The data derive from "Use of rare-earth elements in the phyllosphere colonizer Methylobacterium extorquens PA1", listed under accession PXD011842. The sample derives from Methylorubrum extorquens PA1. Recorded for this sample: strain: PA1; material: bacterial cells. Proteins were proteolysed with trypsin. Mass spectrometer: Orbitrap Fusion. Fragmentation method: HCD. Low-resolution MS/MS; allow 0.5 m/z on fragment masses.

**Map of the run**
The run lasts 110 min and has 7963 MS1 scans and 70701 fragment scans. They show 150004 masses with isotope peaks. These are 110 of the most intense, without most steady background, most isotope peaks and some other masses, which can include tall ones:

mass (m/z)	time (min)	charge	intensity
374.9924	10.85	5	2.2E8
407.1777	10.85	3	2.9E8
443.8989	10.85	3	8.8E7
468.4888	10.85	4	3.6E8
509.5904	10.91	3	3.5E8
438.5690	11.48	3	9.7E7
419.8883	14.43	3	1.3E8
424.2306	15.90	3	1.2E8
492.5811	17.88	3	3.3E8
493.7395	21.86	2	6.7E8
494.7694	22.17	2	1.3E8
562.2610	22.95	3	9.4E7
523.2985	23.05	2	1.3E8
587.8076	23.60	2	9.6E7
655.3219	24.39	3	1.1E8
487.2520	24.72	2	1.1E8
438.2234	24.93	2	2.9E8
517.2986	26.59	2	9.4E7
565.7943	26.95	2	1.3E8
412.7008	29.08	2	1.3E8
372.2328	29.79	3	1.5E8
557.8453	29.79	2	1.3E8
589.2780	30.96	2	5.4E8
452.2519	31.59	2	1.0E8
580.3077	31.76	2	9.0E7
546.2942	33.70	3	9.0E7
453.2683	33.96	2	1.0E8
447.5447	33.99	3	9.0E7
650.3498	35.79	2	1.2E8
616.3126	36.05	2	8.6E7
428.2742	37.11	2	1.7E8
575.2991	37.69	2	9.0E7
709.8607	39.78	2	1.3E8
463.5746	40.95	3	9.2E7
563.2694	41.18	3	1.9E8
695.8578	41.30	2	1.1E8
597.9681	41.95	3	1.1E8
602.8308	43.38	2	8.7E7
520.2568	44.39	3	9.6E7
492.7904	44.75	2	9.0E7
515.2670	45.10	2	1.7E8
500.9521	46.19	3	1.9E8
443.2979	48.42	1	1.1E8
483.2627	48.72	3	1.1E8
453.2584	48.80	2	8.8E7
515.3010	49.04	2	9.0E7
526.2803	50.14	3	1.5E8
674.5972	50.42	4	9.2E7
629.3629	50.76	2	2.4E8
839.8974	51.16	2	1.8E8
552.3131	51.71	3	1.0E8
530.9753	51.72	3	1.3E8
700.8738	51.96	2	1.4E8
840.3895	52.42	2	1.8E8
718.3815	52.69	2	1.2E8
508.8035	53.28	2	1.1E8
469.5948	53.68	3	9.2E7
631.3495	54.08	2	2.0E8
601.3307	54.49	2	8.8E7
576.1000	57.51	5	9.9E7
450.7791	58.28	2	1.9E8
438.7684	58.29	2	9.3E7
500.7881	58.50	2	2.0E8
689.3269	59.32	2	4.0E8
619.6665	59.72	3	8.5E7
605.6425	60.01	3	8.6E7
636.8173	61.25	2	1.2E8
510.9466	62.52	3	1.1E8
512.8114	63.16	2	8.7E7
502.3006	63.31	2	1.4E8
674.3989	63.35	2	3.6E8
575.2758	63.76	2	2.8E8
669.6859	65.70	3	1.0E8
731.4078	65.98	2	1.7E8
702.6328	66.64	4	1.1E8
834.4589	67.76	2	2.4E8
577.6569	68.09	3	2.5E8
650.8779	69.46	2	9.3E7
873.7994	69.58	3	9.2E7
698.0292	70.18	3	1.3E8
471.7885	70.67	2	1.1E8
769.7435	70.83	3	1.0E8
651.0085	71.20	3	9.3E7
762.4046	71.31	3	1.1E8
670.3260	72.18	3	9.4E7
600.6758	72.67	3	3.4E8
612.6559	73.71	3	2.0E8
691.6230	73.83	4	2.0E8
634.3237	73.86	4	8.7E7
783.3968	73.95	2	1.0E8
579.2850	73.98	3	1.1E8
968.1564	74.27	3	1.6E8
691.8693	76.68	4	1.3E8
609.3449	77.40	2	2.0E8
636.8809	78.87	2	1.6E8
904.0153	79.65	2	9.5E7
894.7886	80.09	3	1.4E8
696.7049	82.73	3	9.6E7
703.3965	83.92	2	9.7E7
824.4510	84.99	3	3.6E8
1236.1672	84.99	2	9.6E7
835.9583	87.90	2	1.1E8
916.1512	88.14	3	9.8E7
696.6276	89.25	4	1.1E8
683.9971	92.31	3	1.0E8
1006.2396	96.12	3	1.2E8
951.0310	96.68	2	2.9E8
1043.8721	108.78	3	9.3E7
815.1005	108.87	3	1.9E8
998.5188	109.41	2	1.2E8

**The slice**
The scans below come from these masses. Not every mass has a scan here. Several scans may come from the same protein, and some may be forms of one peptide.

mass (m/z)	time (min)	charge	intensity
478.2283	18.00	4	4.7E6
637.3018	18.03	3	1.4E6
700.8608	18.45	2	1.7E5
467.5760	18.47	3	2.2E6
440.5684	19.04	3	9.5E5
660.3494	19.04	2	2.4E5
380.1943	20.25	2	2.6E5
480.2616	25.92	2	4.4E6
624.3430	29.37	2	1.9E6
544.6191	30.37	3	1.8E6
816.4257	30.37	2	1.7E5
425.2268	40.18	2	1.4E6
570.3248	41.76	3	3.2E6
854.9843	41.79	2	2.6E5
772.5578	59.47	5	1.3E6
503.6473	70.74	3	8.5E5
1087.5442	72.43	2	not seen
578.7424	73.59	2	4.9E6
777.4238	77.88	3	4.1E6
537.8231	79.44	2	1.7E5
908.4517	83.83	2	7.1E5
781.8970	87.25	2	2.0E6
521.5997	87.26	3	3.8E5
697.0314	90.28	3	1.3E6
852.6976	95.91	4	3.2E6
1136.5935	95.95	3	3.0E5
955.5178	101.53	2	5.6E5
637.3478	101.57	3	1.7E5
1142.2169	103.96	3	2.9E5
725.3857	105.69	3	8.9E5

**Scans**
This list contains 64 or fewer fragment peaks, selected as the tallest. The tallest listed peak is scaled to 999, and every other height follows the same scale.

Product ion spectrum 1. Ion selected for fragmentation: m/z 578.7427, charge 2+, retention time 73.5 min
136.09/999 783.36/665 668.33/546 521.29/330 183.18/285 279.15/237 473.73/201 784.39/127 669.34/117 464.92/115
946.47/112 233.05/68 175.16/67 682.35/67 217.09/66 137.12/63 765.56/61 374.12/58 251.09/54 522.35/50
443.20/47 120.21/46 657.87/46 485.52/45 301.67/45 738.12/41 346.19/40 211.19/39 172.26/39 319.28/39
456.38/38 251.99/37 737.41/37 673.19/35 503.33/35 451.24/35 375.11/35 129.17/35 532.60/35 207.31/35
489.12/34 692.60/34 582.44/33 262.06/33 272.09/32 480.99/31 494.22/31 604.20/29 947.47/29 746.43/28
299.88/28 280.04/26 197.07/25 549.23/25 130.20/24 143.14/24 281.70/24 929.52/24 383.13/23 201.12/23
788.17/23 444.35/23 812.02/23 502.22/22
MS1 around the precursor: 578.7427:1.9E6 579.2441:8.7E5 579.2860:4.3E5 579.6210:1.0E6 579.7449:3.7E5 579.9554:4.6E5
Identified fragments: -
Top hit: no reliable match

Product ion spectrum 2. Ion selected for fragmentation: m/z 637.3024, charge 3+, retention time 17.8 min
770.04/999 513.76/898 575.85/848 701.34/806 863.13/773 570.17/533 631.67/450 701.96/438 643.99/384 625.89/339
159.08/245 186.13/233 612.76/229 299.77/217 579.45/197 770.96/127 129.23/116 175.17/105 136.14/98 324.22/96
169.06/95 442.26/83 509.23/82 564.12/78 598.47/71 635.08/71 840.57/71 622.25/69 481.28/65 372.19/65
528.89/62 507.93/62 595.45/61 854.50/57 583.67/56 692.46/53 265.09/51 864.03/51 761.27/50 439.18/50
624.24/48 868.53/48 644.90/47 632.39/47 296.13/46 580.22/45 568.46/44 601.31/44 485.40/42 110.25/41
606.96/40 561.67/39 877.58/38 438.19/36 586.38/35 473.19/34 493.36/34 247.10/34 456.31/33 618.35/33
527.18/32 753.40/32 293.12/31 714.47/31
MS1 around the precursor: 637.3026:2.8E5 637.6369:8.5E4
Identified fragments: 175.17 (y_1 +R), 442.26 (y_4 +PVA), 598.47 (y_5 +R), 299.77 (y_5 2+), 493.36 (y_9 2+), 528.89 (y_10 2+ +A), 579.45 (y_11 2+ +T), 643.99 (y_12 2+ +E), 701.34 (y_13 2+ +D), 770.04 (y_14 2+ +H), 513.76 (y_14 3+), 863.13 (y_15 2+ +W), 575.85 (y_15 3+), 186.13 (b_2 +GQ), 372.19 (b_3 +W), 509.23 (b_4 +H), 624.24 (b_5 +D), 753.40 (b_6 +E), 868.53 (b_16 2+), 169.06 (b_2-NH3), 481.28 (a_4), 631.67 (precursor-H2O 3+), 110.25 (imm(H)), 159.08 (imm(W))
Top hit: GQWHDETAQGSDRPVAR
Reliability: 0.99
Source protein: DUF2188 domain-containing protein (KEC54_01345, A0A1P8QLF0, Methylorubrum extorquens)

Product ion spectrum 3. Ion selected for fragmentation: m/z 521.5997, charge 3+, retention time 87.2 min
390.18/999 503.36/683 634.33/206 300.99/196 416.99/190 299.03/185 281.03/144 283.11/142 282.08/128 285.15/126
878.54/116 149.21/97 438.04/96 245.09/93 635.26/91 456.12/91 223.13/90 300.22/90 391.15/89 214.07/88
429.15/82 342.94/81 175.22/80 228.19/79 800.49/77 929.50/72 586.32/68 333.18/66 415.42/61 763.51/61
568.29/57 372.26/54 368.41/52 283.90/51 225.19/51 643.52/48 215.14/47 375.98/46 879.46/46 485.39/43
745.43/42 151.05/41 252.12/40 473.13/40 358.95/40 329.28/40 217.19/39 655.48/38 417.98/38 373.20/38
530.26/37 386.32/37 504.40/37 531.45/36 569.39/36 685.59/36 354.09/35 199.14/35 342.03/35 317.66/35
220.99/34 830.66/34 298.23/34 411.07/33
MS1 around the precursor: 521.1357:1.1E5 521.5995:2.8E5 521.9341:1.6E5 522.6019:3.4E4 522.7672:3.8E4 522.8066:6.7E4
Identified fragments: 175.22 (y_1 +R), 333.18 (y_3 +SA), 390.18 (y_4 +G), 503.36 (y_5 +L), 634.33 (y_6 +M), 763.51 (y_7 +E), 878.54 (y_8 +D), 299.03 (b_3 +LNA), 386.32 (b_4 +S), 586.32 (b_6 +SL), 685.59 (b_7 +V), 800.49 (b_8 +D), 929.50 (b_9 +E), 372.26 (y_4-H2O), 485.39 (y_5-H2O), 456.12 (b_5-NH3 or b_9-H2O 2+), 391.15 (y_4 isotope), 504.40 (y_5 isotope), 635.26 (y_6 isotope), 879.46 (y_8 isotope)
Top hit: LNASSLVDEMLGSAR
Reliability: 0.99
Source protein: DUF3618 domain-containing protein (BK022_06145, A0A1S1PBI9, Methylorubrum extorquens)

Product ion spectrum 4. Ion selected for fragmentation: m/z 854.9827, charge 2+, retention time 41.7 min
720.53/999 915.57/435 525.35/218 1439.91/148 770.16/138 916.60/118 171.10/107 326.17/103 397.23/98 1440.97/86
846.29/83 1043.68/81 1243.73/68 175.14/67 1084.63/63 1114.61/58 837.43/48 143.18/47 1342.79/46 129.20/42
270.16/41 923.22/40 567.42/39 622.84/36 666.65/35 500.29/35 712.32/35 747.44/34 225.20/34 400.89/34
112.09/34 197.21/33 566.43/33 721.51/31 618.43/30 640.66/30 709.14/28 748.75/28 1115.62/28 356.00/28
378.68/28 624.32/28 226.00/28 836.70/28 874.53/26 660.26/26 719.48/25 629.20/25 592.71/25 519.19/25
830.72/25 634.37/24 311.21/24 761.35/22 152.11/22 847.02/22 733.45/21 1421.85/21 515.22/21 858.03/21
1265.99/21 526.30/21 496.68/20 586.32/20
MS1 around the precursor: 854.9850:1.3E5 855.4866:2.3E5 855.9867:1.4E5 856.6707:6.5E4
Identified fragments: 175.14 (y_1 +R), 519.19 (y_5), 618.43 (y_6 +V), 719.48 (y_7 +T), 915.57 (y_9 +PV), 1043.68 (y_10 +K), 1114.61 (y_11 +A), 1243.73 (y_12 +E), 1342.79 (y_13 +V), 1439.91 (y_14 +P), 720.53 (y_14 2+), 770.16 (y_15 2+ +V), 171.10 (b_2 +AV), 270.16 (b_3 +V), 1421.85 (y_14-H2O), 874.53 (b_9-NH3), 143.18 (a_2), 567.42 (a_6), 846.29 (precursor-H2O 2+), 916.60 (y_9 isotope), 1115.62 (y_11 isotope), 1440.97 (y_14 isotope)
Top hit: AVVPVEAKPVTVTGADR
Reliability: 0.99
Source protein: DUF3618 domain-containing protein (BK022_06145, A0A1S1PBI9, Methylorubrum extorquens)

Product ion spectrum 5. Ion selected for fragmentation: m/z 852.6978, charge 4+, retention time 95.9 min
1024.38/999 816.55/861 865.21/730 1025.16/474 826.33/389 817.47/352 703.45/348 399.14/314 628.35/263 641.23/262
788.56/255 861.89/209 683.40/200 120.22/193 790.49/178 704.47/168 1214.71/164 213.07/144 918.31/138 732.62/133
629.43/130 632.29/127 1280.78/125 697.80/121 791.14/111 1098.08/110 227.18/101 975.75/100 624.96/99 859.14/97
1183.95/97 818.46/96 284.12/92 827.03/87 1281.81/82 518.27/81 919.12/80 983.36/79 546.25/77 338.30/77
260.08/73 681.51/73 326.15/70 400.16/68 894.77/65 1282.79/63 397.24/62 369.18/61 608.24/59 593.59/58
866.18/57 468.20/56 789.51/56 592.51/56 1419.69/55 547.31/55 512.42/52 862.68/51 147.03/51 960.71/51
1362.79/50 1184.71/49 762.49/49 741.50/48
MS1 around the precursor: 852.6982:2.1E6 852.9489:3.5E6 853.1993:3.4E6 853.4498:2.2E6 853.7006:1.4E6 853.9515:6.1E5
Identified fragments: 147.03 (y_1 +K), 628.35 (y_6), 741.50 (y_7 +I), 592.51 (y_11 2+), 1280.78 (y_12 +P), 641.23 (y_12 2+), 697.80 (y_13 2+ +L), 790.49 (y_15 2+ +GE), 826.33 (y_16 2+ +A), 861.89 (y_17 2+ +A), 918.31 (y_18 2+ +L), 975.75 (y_19 2+ +D), 1024.38 (y_20 2+ +P), 683.40 (y_20 3+), 1098.08 (y_21 2+ +F), 1183.95 (y_23 2+ +GD), 865.21 (y_25 3+ +PE), 632.29 (b_6), 703.45 (b_7 +A), 816.55 (b_8 +L), 1214.71 (b_12), 681.51 (b_13 2+ +F), 227.18 (b_2-NH3), 788.56 (a_8), 120.22 (imm(F)), 629.43 (y_6 isotope), 704.47 (b_7 isotope), 817.47 (b_8 isotope), 1281.81 (y_12 isotope)
Top hit: SRFALGALPEGDFPDLAAGELPHSFAIPAAELK
Reliability: 0.99
Source protein: Beta sliding clamp (BK022_04225, A0A1S1P3S5, Methylorubrum extorquens)

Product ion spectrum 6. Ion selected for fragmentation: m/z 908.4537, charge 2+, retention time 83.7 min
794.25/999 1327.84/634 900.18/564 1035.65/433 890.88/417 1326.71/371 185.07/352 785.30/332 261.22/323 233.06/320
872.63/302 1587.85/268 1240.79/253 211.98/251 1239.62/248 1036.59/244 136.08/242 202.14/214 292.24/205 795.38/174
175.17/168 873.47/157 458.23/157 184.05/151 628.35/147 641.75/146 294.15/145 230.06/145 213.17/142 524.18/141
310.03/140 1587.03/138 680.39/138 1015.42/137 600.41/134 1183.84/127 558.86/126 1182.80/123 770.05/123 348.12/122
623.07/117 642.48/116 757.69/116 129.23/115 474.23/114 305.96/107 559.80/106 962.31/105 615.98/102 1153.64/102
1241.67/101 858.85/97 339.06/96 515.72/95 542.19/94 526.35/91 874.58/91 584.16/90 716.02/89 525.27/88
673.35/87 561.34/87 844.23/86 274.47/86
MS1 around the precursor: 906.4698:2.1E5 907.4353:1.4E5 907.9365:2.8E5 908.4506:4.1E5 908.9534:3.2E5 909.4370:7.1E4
Identified fragments: 175.17 (y_1 +R), 274.47 (y_2 +V), 458.23 (y_4 +LA), 642.48 (y_6 +AL), 757.69 (y_7 +D), 872.63 (y_8 +D), 1035.65 (y_9 +Y), 1182.80 (y_10 +F), 1239.62 (y_11 +G), 1326.71 (y_12 +S), 1587.03 (y_14 +PY), 794.25 (y_14 2+), 230.06 (b_2 +QT), 211.98 (b_2-H2O), 310.03 (b_3-NH3), 202.14 (a_2), 136.08 (imm(Y)), 873.47 (y_8 isotope), 1036.59 (y_9 isotope)
Top hit: QTPYSGFYDDALLAVR
Reliability: 0.99
Source protein: DUF3618 domain-containing protein (BK022_06145, A0A1S1PBI9, Methylorubrum extorquens)

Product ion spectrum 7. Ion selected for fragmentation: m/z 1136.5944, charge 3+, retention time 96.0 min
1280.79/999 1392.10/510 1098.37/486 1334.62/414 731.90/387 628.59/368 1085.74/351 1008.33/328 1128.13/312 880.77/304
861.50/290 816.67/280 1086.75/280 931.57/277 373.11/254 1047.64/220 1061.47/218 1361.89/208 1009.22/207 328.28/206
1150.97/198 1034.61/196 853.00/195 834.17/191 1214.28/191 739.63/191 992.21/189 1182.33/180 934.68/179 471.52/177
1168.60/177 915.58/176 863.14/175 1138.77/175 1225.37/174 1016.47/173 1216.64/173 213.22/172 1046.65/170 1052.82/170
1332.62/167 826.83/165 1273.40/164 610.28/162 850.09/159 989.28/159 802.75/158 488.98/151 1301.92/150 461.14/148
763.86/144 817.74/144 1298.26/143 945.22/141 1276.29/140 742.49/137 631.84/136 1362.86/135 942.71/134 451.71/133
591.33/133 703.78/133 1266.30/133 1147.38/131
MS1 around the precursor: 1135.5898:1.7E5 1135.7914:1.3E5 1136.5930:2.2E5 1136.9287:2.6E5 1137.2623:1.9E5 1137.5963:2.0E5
Same neutral mass as scan 5, in a different charge state and at about the same time. The peaks in common include that scan's b_8, y_6, y_12 and y_17 2+.
Identified fragments: 628.59 (y_6), 1046.65 (y_10), 1280.79 (y_12 +PH), 861.50 (y_17 2+), 816.67 (b_8), 1361.89 (b_13), 1008.33 (b_20 2+), 1225.37 (b_24 2+), 1334.62 (b_26 2+ +FA), 942.71 (y_9-NH3), 934.68 (b_19-H2O 2+), 817.74 (b_8 isotope), 1362.86 (b_13 isotope)
Top hit: SRFALGALPEGDFPDLAAGELPHSFAIPAAELK
Reliability: 0.90
Source protein: Beta sliding clamp (BK022_04225, A0A1S1P3S5, Methylorubrum extorquens)

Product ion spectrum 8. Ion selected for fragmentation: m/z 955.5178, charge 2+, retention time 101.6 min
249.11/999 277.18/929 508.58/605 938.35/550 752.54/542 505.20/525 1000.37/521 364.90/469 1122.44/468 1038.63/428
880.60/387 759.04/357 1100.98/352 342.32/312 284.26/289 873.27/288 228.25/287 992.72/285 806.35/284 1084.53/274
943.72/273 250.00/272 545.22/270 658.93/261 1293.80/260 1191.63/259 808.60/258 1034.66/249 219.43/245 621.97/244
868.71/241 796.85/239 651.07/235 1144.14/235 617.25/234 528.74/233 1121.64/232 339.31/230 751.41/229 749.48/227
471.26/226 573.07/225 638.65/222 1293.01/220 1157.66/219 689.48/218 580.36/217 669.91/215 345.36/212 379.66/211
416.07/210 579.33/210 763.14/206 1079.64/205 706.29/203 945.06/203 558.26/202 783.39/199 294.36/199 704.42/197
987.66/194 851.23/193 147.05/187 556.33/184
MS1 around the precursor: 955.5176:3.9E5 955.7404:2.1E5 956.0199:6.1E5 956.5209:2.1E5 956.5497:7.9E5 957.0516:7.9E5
Identified fragments: 147.05 (y_1 +K), 294.36 (y_2 +F), 579.33 (y_5 +TAL), 751.41 (y_7 +GD), 992.72 (y_9 +LQ), 1191.63 (y_11 +AQ), 277.18 (b_2 +YL), 505.20 (b_4 +LD), 249.11 (a_2)
Top hit: YLLDITAQLQGDTALFK
Reliability: 0.99
Source protein: Beta sliding clamp (BK022_04225, A0A1S1P3S5, Methylorubrum extorquens)

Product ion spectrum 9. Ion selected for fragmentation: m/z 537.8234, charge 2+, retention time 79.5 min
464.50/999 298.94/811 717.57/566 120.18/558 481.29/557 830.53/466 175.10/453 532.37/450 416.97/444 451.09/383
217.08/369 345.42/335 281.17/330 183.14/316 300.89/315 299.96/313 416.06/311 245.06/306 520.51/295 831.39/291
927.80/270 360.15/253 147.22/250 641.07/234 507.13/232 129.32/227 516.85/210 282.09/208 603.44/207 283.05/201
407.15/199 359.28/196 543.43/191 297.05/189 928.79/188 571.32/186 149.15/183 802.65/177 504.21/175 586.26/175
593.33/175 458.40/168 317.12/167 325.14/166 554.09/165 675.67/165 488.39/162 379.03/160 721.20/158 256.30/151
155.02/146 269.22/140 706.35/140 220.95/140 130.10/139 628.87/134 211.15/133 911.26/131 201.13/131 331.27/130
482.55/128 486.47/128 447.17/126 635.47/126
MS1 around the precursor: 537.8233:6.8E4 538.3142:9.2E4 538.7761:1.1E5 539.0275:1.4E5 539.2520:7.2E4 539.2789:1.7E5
Identified fragments: 147.22 (y_1 +K), 504.21 (y_4 +IML), 603.44 (y_5 +V), 717.57 (y_6 +N), 359.28 (y_6 2+), 830.53 (y_7 +L), 416.06 (y_7 2+), 927.80 (y_8 +P), 464.50 (y_8 2+), 245.06 (b_2 +FP), 571.32 (b_5 +LNV), 217.08 (a_2), 831.39 (y_7 isotope), 928.79 (y_8 isotope)
Top hit: FPLNVIMLK
Reliability: 0.80
Source protein: Zn-binding quinone oxidoreductase (TK0001_5229, A0A2N9AWV2, Methylorubrum extorquens), if the peptide is right

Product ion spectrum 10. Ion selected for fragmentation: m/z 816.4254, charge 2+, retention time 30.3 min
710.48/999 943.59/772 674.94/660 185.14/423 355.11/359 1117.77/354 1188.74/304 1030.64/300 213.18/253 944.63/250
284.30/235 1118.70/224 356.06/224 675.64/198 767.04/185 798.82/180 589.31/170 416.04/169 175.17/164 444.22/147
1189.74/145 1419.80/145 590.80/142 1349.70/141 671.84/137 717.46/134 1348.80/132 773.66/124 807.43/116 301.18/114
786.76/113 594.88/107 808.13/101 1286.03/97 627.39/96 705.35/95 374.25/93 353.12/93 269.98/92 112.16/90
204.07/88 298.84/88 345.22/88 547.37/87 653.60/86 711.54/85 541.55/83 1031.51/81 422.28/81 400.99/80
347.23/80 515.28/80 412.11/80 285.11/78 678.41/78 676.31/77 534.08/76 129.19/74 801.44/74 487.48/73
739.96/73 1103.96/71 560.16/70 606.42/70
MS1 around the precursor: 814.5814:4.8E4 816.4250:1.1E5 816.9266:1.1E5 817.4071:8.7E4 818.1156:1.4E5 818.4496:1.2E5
Identified fragments: 175.17 (y_1 +R), 347.23 (y_3 +TA), 589.31 (y_5 +LE), 717.46 (y_6 +K), 943.59 (y_8 +PE), 1030.64 (y_9 +S), 1117.77 (y_10 +S), 1188.74 (y_11 +A), 594.88 (y_11 2+), 1348.80 (y_12 +C[+57.0215]), 674.94 (y_12 2+), 1419.80 (y_13 +A), 710.48 (y_13 2+), 767.04 (y_14 2+ +I), 213.18 (b_2 +VI), 284.30 (b_3 +A), 444.22 (b_4 +C[+57.0215]), 515.28 (b_5 +A), 185.14 (a_2), 487.48 (a_5), 807.43 (precursor-H2O 2+), 944.63 (y_8 isotope), 1031.51 (y_9 isotope), 1118.70 (y_10 isotope), 1189.74 (y_11 isotope)
Top hit: VIAC[+57.0215]ASSPEKLETAR
Reliability: 0.99
Source protein: Zn-binding quinone oxidoreductase (TK0001_5229, A0A2N9AWV2, Methylorubrum extorquens)

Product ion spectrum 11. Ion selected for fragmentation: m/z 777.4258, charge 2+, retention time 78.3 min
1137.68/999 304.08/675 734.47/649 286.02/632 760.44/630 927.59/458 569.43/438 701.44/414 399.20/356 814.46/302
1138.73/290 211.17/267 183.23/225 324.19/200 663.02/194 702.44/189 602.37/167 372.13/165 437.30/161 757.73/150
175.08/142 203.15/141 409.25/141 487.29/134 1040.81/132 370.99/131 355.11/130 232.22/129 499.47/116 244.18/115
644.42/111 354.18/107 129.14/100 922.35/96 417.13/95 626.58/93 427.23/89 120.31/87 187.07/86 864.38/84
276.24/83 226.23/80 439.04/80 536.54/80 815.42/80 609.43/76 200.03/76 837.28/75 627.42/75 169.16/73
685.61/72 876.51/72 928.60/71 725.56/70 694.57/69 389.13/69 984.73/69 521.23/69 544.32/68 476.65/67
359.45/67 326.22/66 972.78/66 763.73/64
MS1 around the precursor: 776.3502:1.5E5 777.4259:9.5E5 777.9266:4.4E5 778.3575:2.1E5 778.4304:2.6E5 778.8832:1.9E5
Identified fragments: 244.18 (y_2 +PK), 372.13 (y_3 +Q), 487.29 (y_4 +D), 602.37 (y_5 +D), 701.44 (y_6 +V), 814.46 (y_7 +I), 927.59 (y_8 +L), 1137.68 (y_10 +PI), 569.43 (y_10 2+), 203.15 (b_2 +SD), 304.08 (b_3 +T), 417.13 (b_4 +L), 627.42 (b_6 +PI), 129.14 (y_1-H2O), 226.23 (y_2-H2O), 354.18 (y_3-H2O), 399.20 (b_4-H2O), 609.43 (b_6-H2O), 175.08 (a_2), 276.24 (a_3), 389.13 (a_4), 702.44 (y_6 isotope), 815.42 (y_7 isotope), 928.60 (y_8 isotope), 1138.73 (y_10 isotope)
Top hit: SDTLPILIVDDQPK
Reliability: 0.99
Source protein: Response regulator (BK022_16090, A0A1S1P436, Methylorubrum extorquens)

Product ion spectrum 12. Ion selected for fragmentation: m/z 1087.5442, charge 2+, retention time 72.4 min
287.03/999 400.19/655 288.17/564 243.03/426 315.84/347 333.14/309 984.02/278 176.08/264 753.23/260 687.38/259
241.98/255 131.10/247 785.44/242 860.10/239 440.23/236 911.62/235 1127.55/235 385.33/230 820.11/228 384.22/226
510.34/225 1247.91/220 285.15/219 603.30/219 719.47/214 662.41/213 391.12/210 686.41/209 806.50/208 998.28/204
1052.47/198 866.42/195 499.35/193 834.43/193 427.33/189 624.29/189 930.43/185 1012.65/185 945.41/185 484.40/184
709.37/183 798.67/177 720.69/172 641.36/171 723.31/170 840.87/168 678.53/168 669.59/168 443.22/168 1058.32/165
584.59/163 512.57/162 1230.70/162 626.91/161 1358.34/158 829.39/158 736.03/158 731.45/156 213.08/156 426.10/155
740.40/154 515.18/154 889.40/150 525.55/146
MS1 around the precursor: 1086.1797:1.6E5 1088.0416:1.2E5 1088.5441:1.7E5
Identified fragments: -
Top hit: unidentified

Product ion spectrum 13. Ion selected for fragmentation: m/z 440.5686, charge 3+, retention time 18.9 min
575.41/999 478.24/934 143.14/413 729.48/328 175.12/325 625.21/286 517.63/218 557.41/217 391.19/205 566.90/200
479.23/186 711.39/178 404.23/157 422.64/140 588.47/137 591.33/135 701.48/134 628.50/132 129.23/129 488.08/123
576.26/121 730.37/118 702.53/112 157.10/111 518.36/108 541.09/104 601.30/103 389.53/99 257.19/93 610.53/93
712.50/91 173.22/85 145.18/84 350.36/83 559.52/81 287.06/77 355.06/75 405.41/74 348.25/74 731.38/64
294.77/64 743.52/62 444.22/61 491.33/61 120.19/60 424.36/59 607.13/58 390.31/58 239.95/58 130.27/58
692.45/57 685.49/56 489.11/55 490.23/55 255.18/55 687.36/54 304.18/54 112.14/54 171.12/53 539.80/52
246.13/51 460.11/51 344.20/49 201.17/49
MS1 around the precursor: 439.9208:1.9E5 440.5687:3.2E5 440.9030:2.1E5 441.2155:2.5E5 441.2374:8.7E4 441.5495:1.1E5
Identified fragments: 175.12 (y_1 +R), 304.18 (y_2 +E), 391.19 (y_3 +S), 478.24 (y_4 +S), 591.33 (y_5 +I), 692.45 (y_6 +T), 575.41 (y_10 2+), 171.12 (b_2 +AV), 628.50 (b_6), 729.48 (b_7 +T), 157.10 (y_1-H2O), 711.39 (b_7-H2O), 143.14 (a_2), 479.23 (y_4 isotope), 712.50 (b_7-H2O isotope), 730.37 (b_7 isotope)
Top hit: AVDRVSTISSER
Reliability: 0.99
Source protein: Beta sliding clamp (BK022_04225, A0A1S1P3S5, Methylorubrum extorquens)

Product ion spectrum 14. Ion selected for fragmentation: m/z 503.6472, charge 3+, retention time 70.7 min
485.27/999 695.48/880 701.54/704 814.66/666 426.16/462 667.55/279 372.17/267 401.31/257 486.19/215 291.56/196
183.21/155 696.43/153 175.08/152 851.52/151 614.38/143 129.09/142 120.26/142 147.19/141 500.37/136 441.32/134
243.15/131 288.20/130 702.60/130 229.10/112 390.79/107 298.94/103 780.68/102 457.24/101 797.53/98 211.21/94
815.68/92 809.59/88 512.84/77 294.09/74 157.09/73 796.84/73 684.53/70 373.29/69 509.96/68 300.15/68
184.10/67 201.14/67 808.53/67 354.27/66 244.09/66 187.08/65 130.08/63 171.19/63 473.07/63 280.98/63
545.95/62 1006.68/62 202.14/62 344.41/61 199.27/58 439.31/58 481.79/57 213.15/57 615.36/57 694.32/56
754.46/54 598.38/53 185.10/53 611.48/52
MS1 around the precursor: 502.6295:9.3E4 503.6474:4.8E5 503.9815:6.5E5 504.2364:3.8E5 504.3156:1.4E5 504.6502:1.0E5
Identified fragments: 175.08 (y_1 +R), 288.20 (y_2 +L), 401.31 (y_3 +L), 201.14 (y_3 2+), 500.37 (y_4 +V), 614.38 (y_5 +N), 701.54 (y_6 +S), 814.66 (y_7 +L), 512.84 (y_9 2+ +PI), 372.17 (b_3 +RNT), 485.27 (b_4 +I), 695.48 (b_6 +PI), 808.53 (b_7 +L), 157.09 (y_1-H2O), 797.53 (y_7-NH3), 1006.68 (y_9-H2O), 354.27 (b_3-H2O), 439.31 (b_8-H2O 2+), 545.95 (b_10-H2O 2+), 129.09 (a_1), 243.15 (a_2 or b_4 2+), 373.29 (b_3 isotope), 486.19 (b_4 isotope), 615.36 (y_5 isotope), 696.43 (b_6 isotope), 702.60 (y_6 isotope), 815.68 (y_7 isotope)
Top hit: RNTIPILSNVLLR
Reliability: 0.99
Source protein: Beta sliding clamp (BK022_04225, A0A1S1P3S5, Methylorubrum extorquens)

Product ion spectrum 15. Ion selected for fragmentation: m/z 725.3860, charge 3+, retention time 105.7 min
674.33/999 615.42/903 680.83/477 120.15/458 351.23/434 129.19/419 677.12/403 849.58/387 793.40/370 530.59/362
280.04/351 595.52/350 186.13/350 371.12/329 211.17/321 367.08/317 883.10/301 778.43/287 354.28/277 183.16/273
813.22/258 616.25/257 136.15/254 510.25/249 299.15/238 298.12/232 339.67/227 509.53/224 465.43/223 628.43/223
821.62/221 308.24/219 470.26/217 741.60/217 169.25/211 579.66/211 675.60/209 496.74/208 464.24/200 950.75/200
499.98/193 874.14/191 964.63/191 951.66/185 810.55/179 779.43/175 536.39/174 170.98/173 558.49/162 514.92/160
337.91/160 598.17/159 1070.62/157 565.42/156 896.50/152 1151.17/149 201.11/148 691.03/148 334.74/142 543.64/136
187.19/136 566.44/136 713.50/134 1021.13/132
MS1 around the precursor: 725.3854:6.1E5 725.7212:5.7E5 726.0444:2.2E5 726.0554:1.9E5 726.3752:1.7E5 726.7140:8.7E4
Identified fragments: 351.23 (y_3 +GKF), 464.24 (y_4 +L), 674.33 (y_6 +PL), 337.91 (y_6 2+), 821.62 (y_7 +F), 950.75 (y_8 +E), 201.11 (b_2 +EA), 298.12 (b_3 +P), 896.50 (b_9), 677.12 (b_13 2+), 183.16 (b_2-H2O), 280.04 (b_3-H2O), 120.15 (imm(F))
Top hit: EAPLPAESTLSQEFPLLGKF
Reliability: 0.90
Source protein: Response regulator (BK022_16090, A0A1S1P436, Methylorubrum extorquens)

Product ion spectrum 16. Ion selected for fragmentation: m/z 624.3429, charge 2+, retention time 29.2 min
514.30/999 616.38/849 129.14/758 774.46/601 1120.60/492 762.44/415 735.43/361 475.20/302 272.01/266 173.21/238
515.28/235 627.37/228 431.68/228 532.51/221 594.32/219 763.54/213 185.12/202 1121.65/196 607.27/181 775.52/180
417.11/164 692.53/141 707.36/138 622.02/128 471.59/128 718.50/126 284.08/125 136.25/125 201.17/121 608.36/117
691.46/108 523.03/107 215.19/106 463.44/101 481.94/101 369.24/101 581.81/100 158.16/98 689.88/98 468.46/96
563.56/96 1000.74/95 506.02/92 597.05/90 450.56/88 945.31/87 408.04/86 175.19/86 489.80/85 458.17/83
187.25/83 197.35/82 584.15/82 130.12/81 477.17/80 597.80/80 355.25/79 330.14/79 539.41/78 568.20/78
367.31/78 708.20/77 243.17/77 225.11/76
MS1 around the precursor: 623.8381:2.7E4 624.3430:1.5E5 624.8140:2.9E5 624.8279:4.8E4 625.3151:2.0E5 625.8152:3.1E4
Identified fragments: -
Top hit: unidentified

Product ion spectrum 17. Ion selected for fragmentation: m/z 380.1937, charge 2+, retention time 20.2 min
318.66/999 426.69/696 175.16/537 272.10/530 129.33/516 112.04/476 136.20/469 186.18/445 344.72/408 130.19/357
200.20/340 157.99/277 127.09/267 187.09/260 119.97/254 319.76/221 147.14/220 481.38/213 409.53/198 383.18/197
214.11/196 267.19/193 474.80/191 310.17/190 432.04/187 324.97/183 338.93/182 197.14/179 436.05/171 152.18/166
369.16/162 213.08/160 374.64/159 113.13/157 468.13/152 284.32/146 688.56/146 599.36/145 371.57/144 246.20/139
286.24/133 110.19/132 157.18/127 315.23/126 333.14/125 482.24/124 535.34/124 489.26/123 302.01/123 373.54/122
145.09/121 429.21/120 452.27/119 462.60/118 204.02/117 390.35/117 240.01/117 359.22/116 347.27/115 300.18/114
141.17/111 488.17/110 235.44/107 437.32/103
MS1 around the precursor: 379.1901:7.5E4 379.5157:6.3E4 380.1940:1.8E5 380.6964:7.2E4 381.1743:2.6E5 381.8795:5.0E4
Identified fragments: -
Top hit: no confident match

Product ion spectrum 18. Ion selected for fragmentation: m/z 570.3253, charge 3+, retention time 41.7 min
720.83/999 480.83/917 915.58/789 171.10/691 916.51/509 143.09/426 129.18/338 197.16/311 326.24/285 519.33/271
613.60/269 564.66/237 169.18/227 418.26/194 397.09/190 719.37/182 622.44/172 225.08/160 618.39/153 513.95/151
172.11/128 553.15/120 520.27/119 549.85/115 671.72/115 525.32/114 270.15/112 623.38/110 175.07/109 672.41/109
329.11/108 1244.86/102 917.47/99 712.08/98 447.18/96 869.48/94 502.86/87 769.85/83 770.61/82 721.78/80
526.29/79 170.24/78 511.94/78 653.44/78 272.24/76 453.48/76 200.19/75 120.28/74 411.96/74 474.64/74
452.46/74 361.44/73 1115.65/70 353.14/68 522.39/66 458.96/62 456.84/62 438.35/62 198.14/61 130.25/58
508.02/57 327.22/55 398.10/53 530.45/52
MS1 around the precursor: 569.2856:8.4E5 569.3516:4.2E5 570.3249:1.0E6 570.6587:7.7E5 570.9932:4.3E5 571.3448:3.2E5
The same neutral mass as scan 4, in a different charge state and at about the same time. Recurring here: scan 4's b_3, y_1, y_5, y_6, y_7, y_9, y_14 2+ and y_15 2+.
Identified fragments: 175.07 (y_1 +R), 418.26 (y_4 +GAD), 519.33 (y_5 +T), 618.39 (y_6 +V), 719.37 (y_7 +T), 915.58 (y_9 +PV), 522.39 (y_10 2+ +K), 622.44 (y_12 2+ +EA), 720.83 (y_14 2+ +PV), 480.83 (y_14 3+), 769.85 (y_15 2+ +V), 171.10 (b_2 +AV), 270.15 (b_3 +V), 272.24 (y_2-H2O), 613.60 (y_12-H2O 2+), 143.09 (a_2), 564.66 (precursor-H2O 3+), 520.27 (y_5 isotope), 916.51 (y_9 isotope)
Top hit: AVVPVEAKPVTVTGADR
Reliability: 0.99
Source protein: DUF3618 domain-containing protein (BK022_06145, A0A1S1PBI9, Methylorubrum extorquens)

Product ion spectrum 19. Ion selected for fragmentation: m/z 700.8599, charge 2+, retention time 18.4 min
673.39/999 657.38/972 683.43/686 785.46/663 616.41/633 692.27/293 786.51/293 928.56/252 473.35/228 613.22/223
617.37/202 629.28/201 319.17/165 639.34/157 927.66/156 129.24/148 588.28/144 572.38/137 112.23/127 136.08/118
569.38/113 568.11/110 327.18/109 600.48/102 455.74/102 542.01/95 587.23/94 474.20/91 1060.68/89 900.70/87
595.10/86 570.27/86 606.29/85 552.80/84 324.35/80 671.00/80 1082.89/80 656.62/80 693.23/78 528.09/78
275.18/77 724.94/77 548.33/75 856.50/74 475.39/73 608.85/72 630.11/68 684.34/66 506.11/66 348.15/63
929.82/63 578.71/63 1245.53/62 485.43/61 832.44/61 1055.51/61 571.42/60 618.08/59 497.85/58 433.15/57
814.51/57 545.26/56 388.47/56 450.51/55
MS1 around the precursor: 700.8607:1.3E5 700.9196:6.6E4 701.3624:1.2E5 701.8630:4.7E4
Identified fragments: 319.17 (y_3 +GSR), 545.26 (y_5 +PE), 616.41 (y_6 +A), 832.44 (y_8 +TD), 1060.68 (y_10 +VE), 608.85 (y_11 2+ +R), 569.38 (b_5), 785.46 (b_7 +TD), 856.50 (b_8 +A), 542.01 (b_10 2+ +PE), 814.51 (y_8-H2O), 324.35 (b_3-NH3), 617.37 (y_6 isotope), 786.51 (b_7 isotope)
Top hit: LARVETDAPEGSR
Reliability: 0.99
Source protein: Beta sliding clamp (BK022_04225, A0A1S1P3S5, Methylorubrum extorquens)

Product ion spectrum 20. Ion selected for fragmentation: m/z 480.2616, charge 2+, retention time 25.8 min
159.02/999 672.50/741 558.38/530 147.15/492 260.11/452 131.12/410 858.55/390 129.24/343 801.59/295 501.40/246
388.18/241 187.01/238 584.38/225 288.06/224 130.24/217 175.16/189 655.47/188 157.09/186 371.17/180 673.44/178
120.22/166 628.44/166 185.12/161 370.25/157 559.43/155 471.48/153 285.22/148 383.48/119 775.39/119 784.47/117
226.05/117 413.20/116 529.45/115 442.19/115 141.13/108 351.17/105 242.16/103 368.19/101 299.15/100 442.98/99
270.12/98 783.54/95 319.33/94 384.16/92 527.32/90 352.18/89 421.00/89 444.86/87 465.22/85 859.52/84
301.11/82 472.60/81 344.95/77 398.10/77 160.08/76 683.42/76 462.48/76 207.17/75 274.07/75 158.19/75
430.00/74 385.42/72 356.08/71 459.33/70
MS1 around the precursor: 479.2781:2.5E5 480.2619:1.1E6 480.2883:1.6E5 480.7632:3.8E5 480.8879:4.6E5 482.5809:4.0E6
Identified fragments: 147.15 (y_1 +K), 388.18 (y_3 +QL), 501.40 (y_4 +L), 558.38 (y_5 +G), 672.50 (y_6 +N), 801.59 (y_7 +E), 858.55 (y_8 +G), 430.00 (y_8 2+), 159.02 (b_2 +TG), 288.06 (b_3 +E), 459.33 (b_5 +NG), 129.24 (y_1-H2O), 242.16 (y_2-H2O), 370.25 (y_3-H2O), 371.17 (y_3-NH3), 784.47 (y_7-NH3), 141.13 (b_2-H2O), 270.12 (b_3-H2O), 384.16 (b_4-H2O), 442.19 (b_5-NH3), 683.42 (b_7-NH3), 131.12 (a_2), 260.11 (a_3 or y_2), 471.48 (precursor-H2O 2+), 559.43 (y_5 isotope), 673.44 (y_6 isotope), 859.52 (y_8 isotope)
Top hit: TGENGLQLK
Reliability: 0.99
Source protein: Beta sliding clamp (BK022_04225, A0A1S1P3S5, Methylorubrum extorquens)

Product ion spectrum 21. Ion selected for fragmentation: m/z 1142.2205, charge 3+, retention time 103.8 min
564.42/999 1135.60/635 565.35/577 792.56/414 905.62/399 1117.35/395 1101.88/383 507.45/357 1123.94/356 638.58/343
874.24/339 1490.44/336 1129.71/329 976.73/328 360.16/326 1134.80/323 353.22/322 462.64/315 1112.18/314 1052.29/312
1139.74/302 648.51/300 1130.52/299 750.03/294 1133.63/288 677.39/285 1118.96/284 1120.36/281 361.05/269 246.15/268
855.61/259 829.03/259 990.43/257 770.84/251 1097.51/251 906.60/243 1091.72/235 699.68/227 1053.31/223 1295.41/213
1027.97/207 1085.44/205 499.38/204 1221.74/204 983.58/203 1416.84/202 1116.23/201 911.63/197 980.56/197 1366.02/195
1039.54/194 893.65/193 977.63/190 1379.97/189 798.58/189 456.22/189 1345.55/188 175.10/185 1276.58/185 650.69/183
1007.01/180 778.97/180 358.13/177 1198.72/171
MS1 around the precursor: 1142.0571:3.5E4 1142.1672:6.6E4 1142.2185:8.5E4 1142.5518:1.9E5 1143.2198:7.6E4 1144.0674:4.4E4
Identified fragments: 246.15 (y_2 +AR), 360.16 (y_3 +N), 507.45 (y_4 +F), 564.42 (y_5 +G), 677.39 (y_6 +I), 792.56 (y_7 +D), 905.62 (y_8 +L), 976.73 (y_9 +A), 1134.80 (y_11 +AS), 699.68 (b_7), 911.63 (b_9 +PD), 1039.54 (b_11 +AG), 778.97 (b_16 2+), 1366.02 (b_27-H2O 2+), 906.60 (y_8 isotope), 977.63 (y_9 isotope)
Top hit: LALSVTNPDAGSATEELDVDYEASALDIGFNAR
Reliability: 0.90
Source protein: Beta sliding clamp (BK022_04225, A0A1S1P3S5, Methylorubrum extorquens)

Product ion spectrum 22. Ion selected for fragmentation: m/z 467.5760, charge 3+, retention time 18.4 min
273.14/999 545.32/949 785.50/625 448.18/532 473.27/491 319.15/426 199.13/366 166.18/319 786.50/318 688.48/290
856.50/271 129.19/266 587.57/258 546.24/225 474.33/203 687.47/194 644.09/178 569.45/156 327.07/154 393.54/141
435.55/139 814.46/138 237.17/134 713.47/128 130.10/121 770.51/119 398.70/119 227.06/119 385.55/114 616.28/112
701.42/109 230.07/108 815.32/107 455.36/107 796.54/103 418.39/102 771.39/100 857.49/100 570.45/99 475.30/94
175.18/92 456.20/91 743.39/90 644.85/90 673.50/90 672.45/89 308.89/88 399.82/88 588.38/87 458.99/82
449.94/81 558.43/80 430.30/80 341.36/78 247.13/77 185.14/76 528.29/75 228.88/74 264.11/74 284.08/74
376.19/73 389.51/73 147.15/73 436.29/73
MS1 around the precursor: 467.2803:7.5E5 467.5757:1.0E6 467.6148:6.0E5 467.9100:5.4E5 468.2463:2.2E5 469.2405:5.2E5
The same neutral mass as scan 19, at another charge and at about the same time. The peaks in common include scan 19's b_5, b_7, b_8, y_3, y_5 and y_6.
Identified fragments: 175.18 (y_1 +R), 319.15 (y_3 +GS), 448.18 (y_4 +E), 545.32 (y_5 +P), 273.14 (y_5 2+), 616.28 (y_6 +A), 308.89 (y_6 2+), 185.14 (b_2 +LA), 341.36 (b_3 +R), 569.45 (b_5 +VE), 785.50 (b_7 +TD), 393.54 (b_7 2+), 856.50 (b_8 +A), 528.29 (y_5-NH3), 430.30 (y_4-H2O or y_12 3+), 546.24 (y_5 isotope), 786.50 (b_7 isotope), 857.49 (b_8 isotope)
Top hit: LARVETDAPEGSR
Reliability: 0.99
Source protein: Beta sliding clamp (BK022_04225, A0A1S1P3S5, Methylorubrum extorquens)

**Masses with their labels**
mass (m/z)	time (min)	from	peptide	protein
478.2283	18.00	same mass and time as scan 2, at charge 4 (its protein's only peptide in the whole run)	GQWHDETAQGSDRPVAR	DUF2188 domain-containing protein (A0A1P8QLF0) (rests on one peptide)
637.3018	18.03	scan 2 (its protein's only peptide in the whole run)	GQWHDETAQGSDRPVAR	DUF2188 domain-containing protein (A0A1P8QLF0) (rests on one peptide)
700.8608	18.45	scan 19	LARVETDAPEGSR	Beta sliding clamp (A0A1S1P3S5)
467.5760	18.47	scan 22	LARVETDAPEGSR	Beta sliding clamp (A0A1S1P3S5)
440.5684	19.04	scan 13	AVDRVSTISSER	Beta sliding clamp (A0A1S1P3S5)
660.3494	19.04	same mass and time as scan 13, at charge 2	AVDRVSTISSER	Beta sliding clamp (A0A1S1P3S5)
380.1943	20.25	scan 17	no label	-
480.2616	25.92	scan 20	TGENGLQLK	Beta sliding clamp (A0A1S1P3S5)
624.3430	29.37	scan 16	no label	-
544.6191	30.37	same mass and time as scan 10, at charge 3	VIAC[+57.0215]ASSPEKLETAR	Zn-binding quinone oxidoreductase (A0A2N9AWV2)
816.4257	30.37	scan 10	VIAC[+57.0215]ASSPEKLETAR	Zn-binding quinone oxidoreductase (A0A2N9AWV2)
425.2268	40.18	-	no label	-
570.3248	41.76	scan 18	AVVPVEAKPVTVTGADR	DUF3618 domain-containing protein (A0A1S1PBI9)
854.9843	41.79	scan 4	AVVPVEAKPVTVTGADR	DUF3618 domain-containing protein (A0A1S1PBI9)
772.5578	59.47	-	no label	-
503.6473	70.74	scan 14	RNTIPILSNVLLR	Beta sliding clamp (A0A1S1P3S5)
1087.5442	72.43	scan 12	no label	-
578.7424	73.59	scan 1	no label	-
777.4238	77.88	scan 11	SDTLPILIVDDQPK	Response regulator (A0A1S1P436)
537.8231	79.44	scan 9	FPLNVIMLK (uncertain)	Zn-binding quinone oxidoreductase (A0A2N9AWV2), if the peptide is right
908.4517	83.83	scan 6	QTPYSGFYDDALLAVR	DUF3618 domain-containing protein (A0A1S1PBI9)
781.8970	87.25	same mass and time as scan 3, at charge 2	LNASSLVDEMLGSAR	DUF3618 domain-containing protein (A0A1S1PBI9)
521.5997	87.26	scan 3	LNASSLVDEMLGSAR	DUF3618 domain-containing protein (A0A1S1PBI9)
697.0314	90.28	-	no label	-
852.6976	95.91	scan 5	SRFALGALPEGDFPDLAAGELPHSFAIPAAELK	Beta sliding clamp (A0A1S1P3S5)
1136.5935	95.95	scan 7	SRFALGALPEGDFPDLAAGELPHSFAIPAAELK	Beta sliding clamp (A0A1S1P3S5)
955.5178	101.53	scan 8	YLLDITAQLQGDTALFK	Beta sliding clamp (A0A1S1P3S5)
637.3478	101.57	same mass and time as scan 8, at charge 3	YLLDITAQLQGDTALFK	Beta sliding clamp (A0A1S1P3S5)
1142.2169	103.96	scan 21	LALSVTNPDAGSATEELDVDYEASALDIGFNAR	Beta sliding clamp (A0A1S1P3S5)
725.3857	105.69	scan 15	EAPLPAESTLSQEFPLLGKF	Response regulator (A0A1S1P436)

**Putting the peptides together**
- Scans 3, 4, 6 and 18: 3 peptides of DUF3618 domain-containing protein (BK022_06145, A0A1S1PBI9, Methylorubrum extorquens). These scans cover residues 30-60 and 91-107 of its 128 residues.
- Scans 5, 7, 8, 13, 14, 19, 20, 21 and 22: 7 peptides of Beta sliding clamp (BK022_04225, A0A1S1P3S5, Methylorubrum extorquens). These scans cover residues 24-45, 105-137, 182-194, 273-284 and 297-346 of its 373 residues.
- Scans 11 and 15: 2 peptides of Response regulator (BK022_16090, A0A1S1P436, Methylorubrum extorquens). These scans cover residues 2-15 and 131-150 of its 150 residues.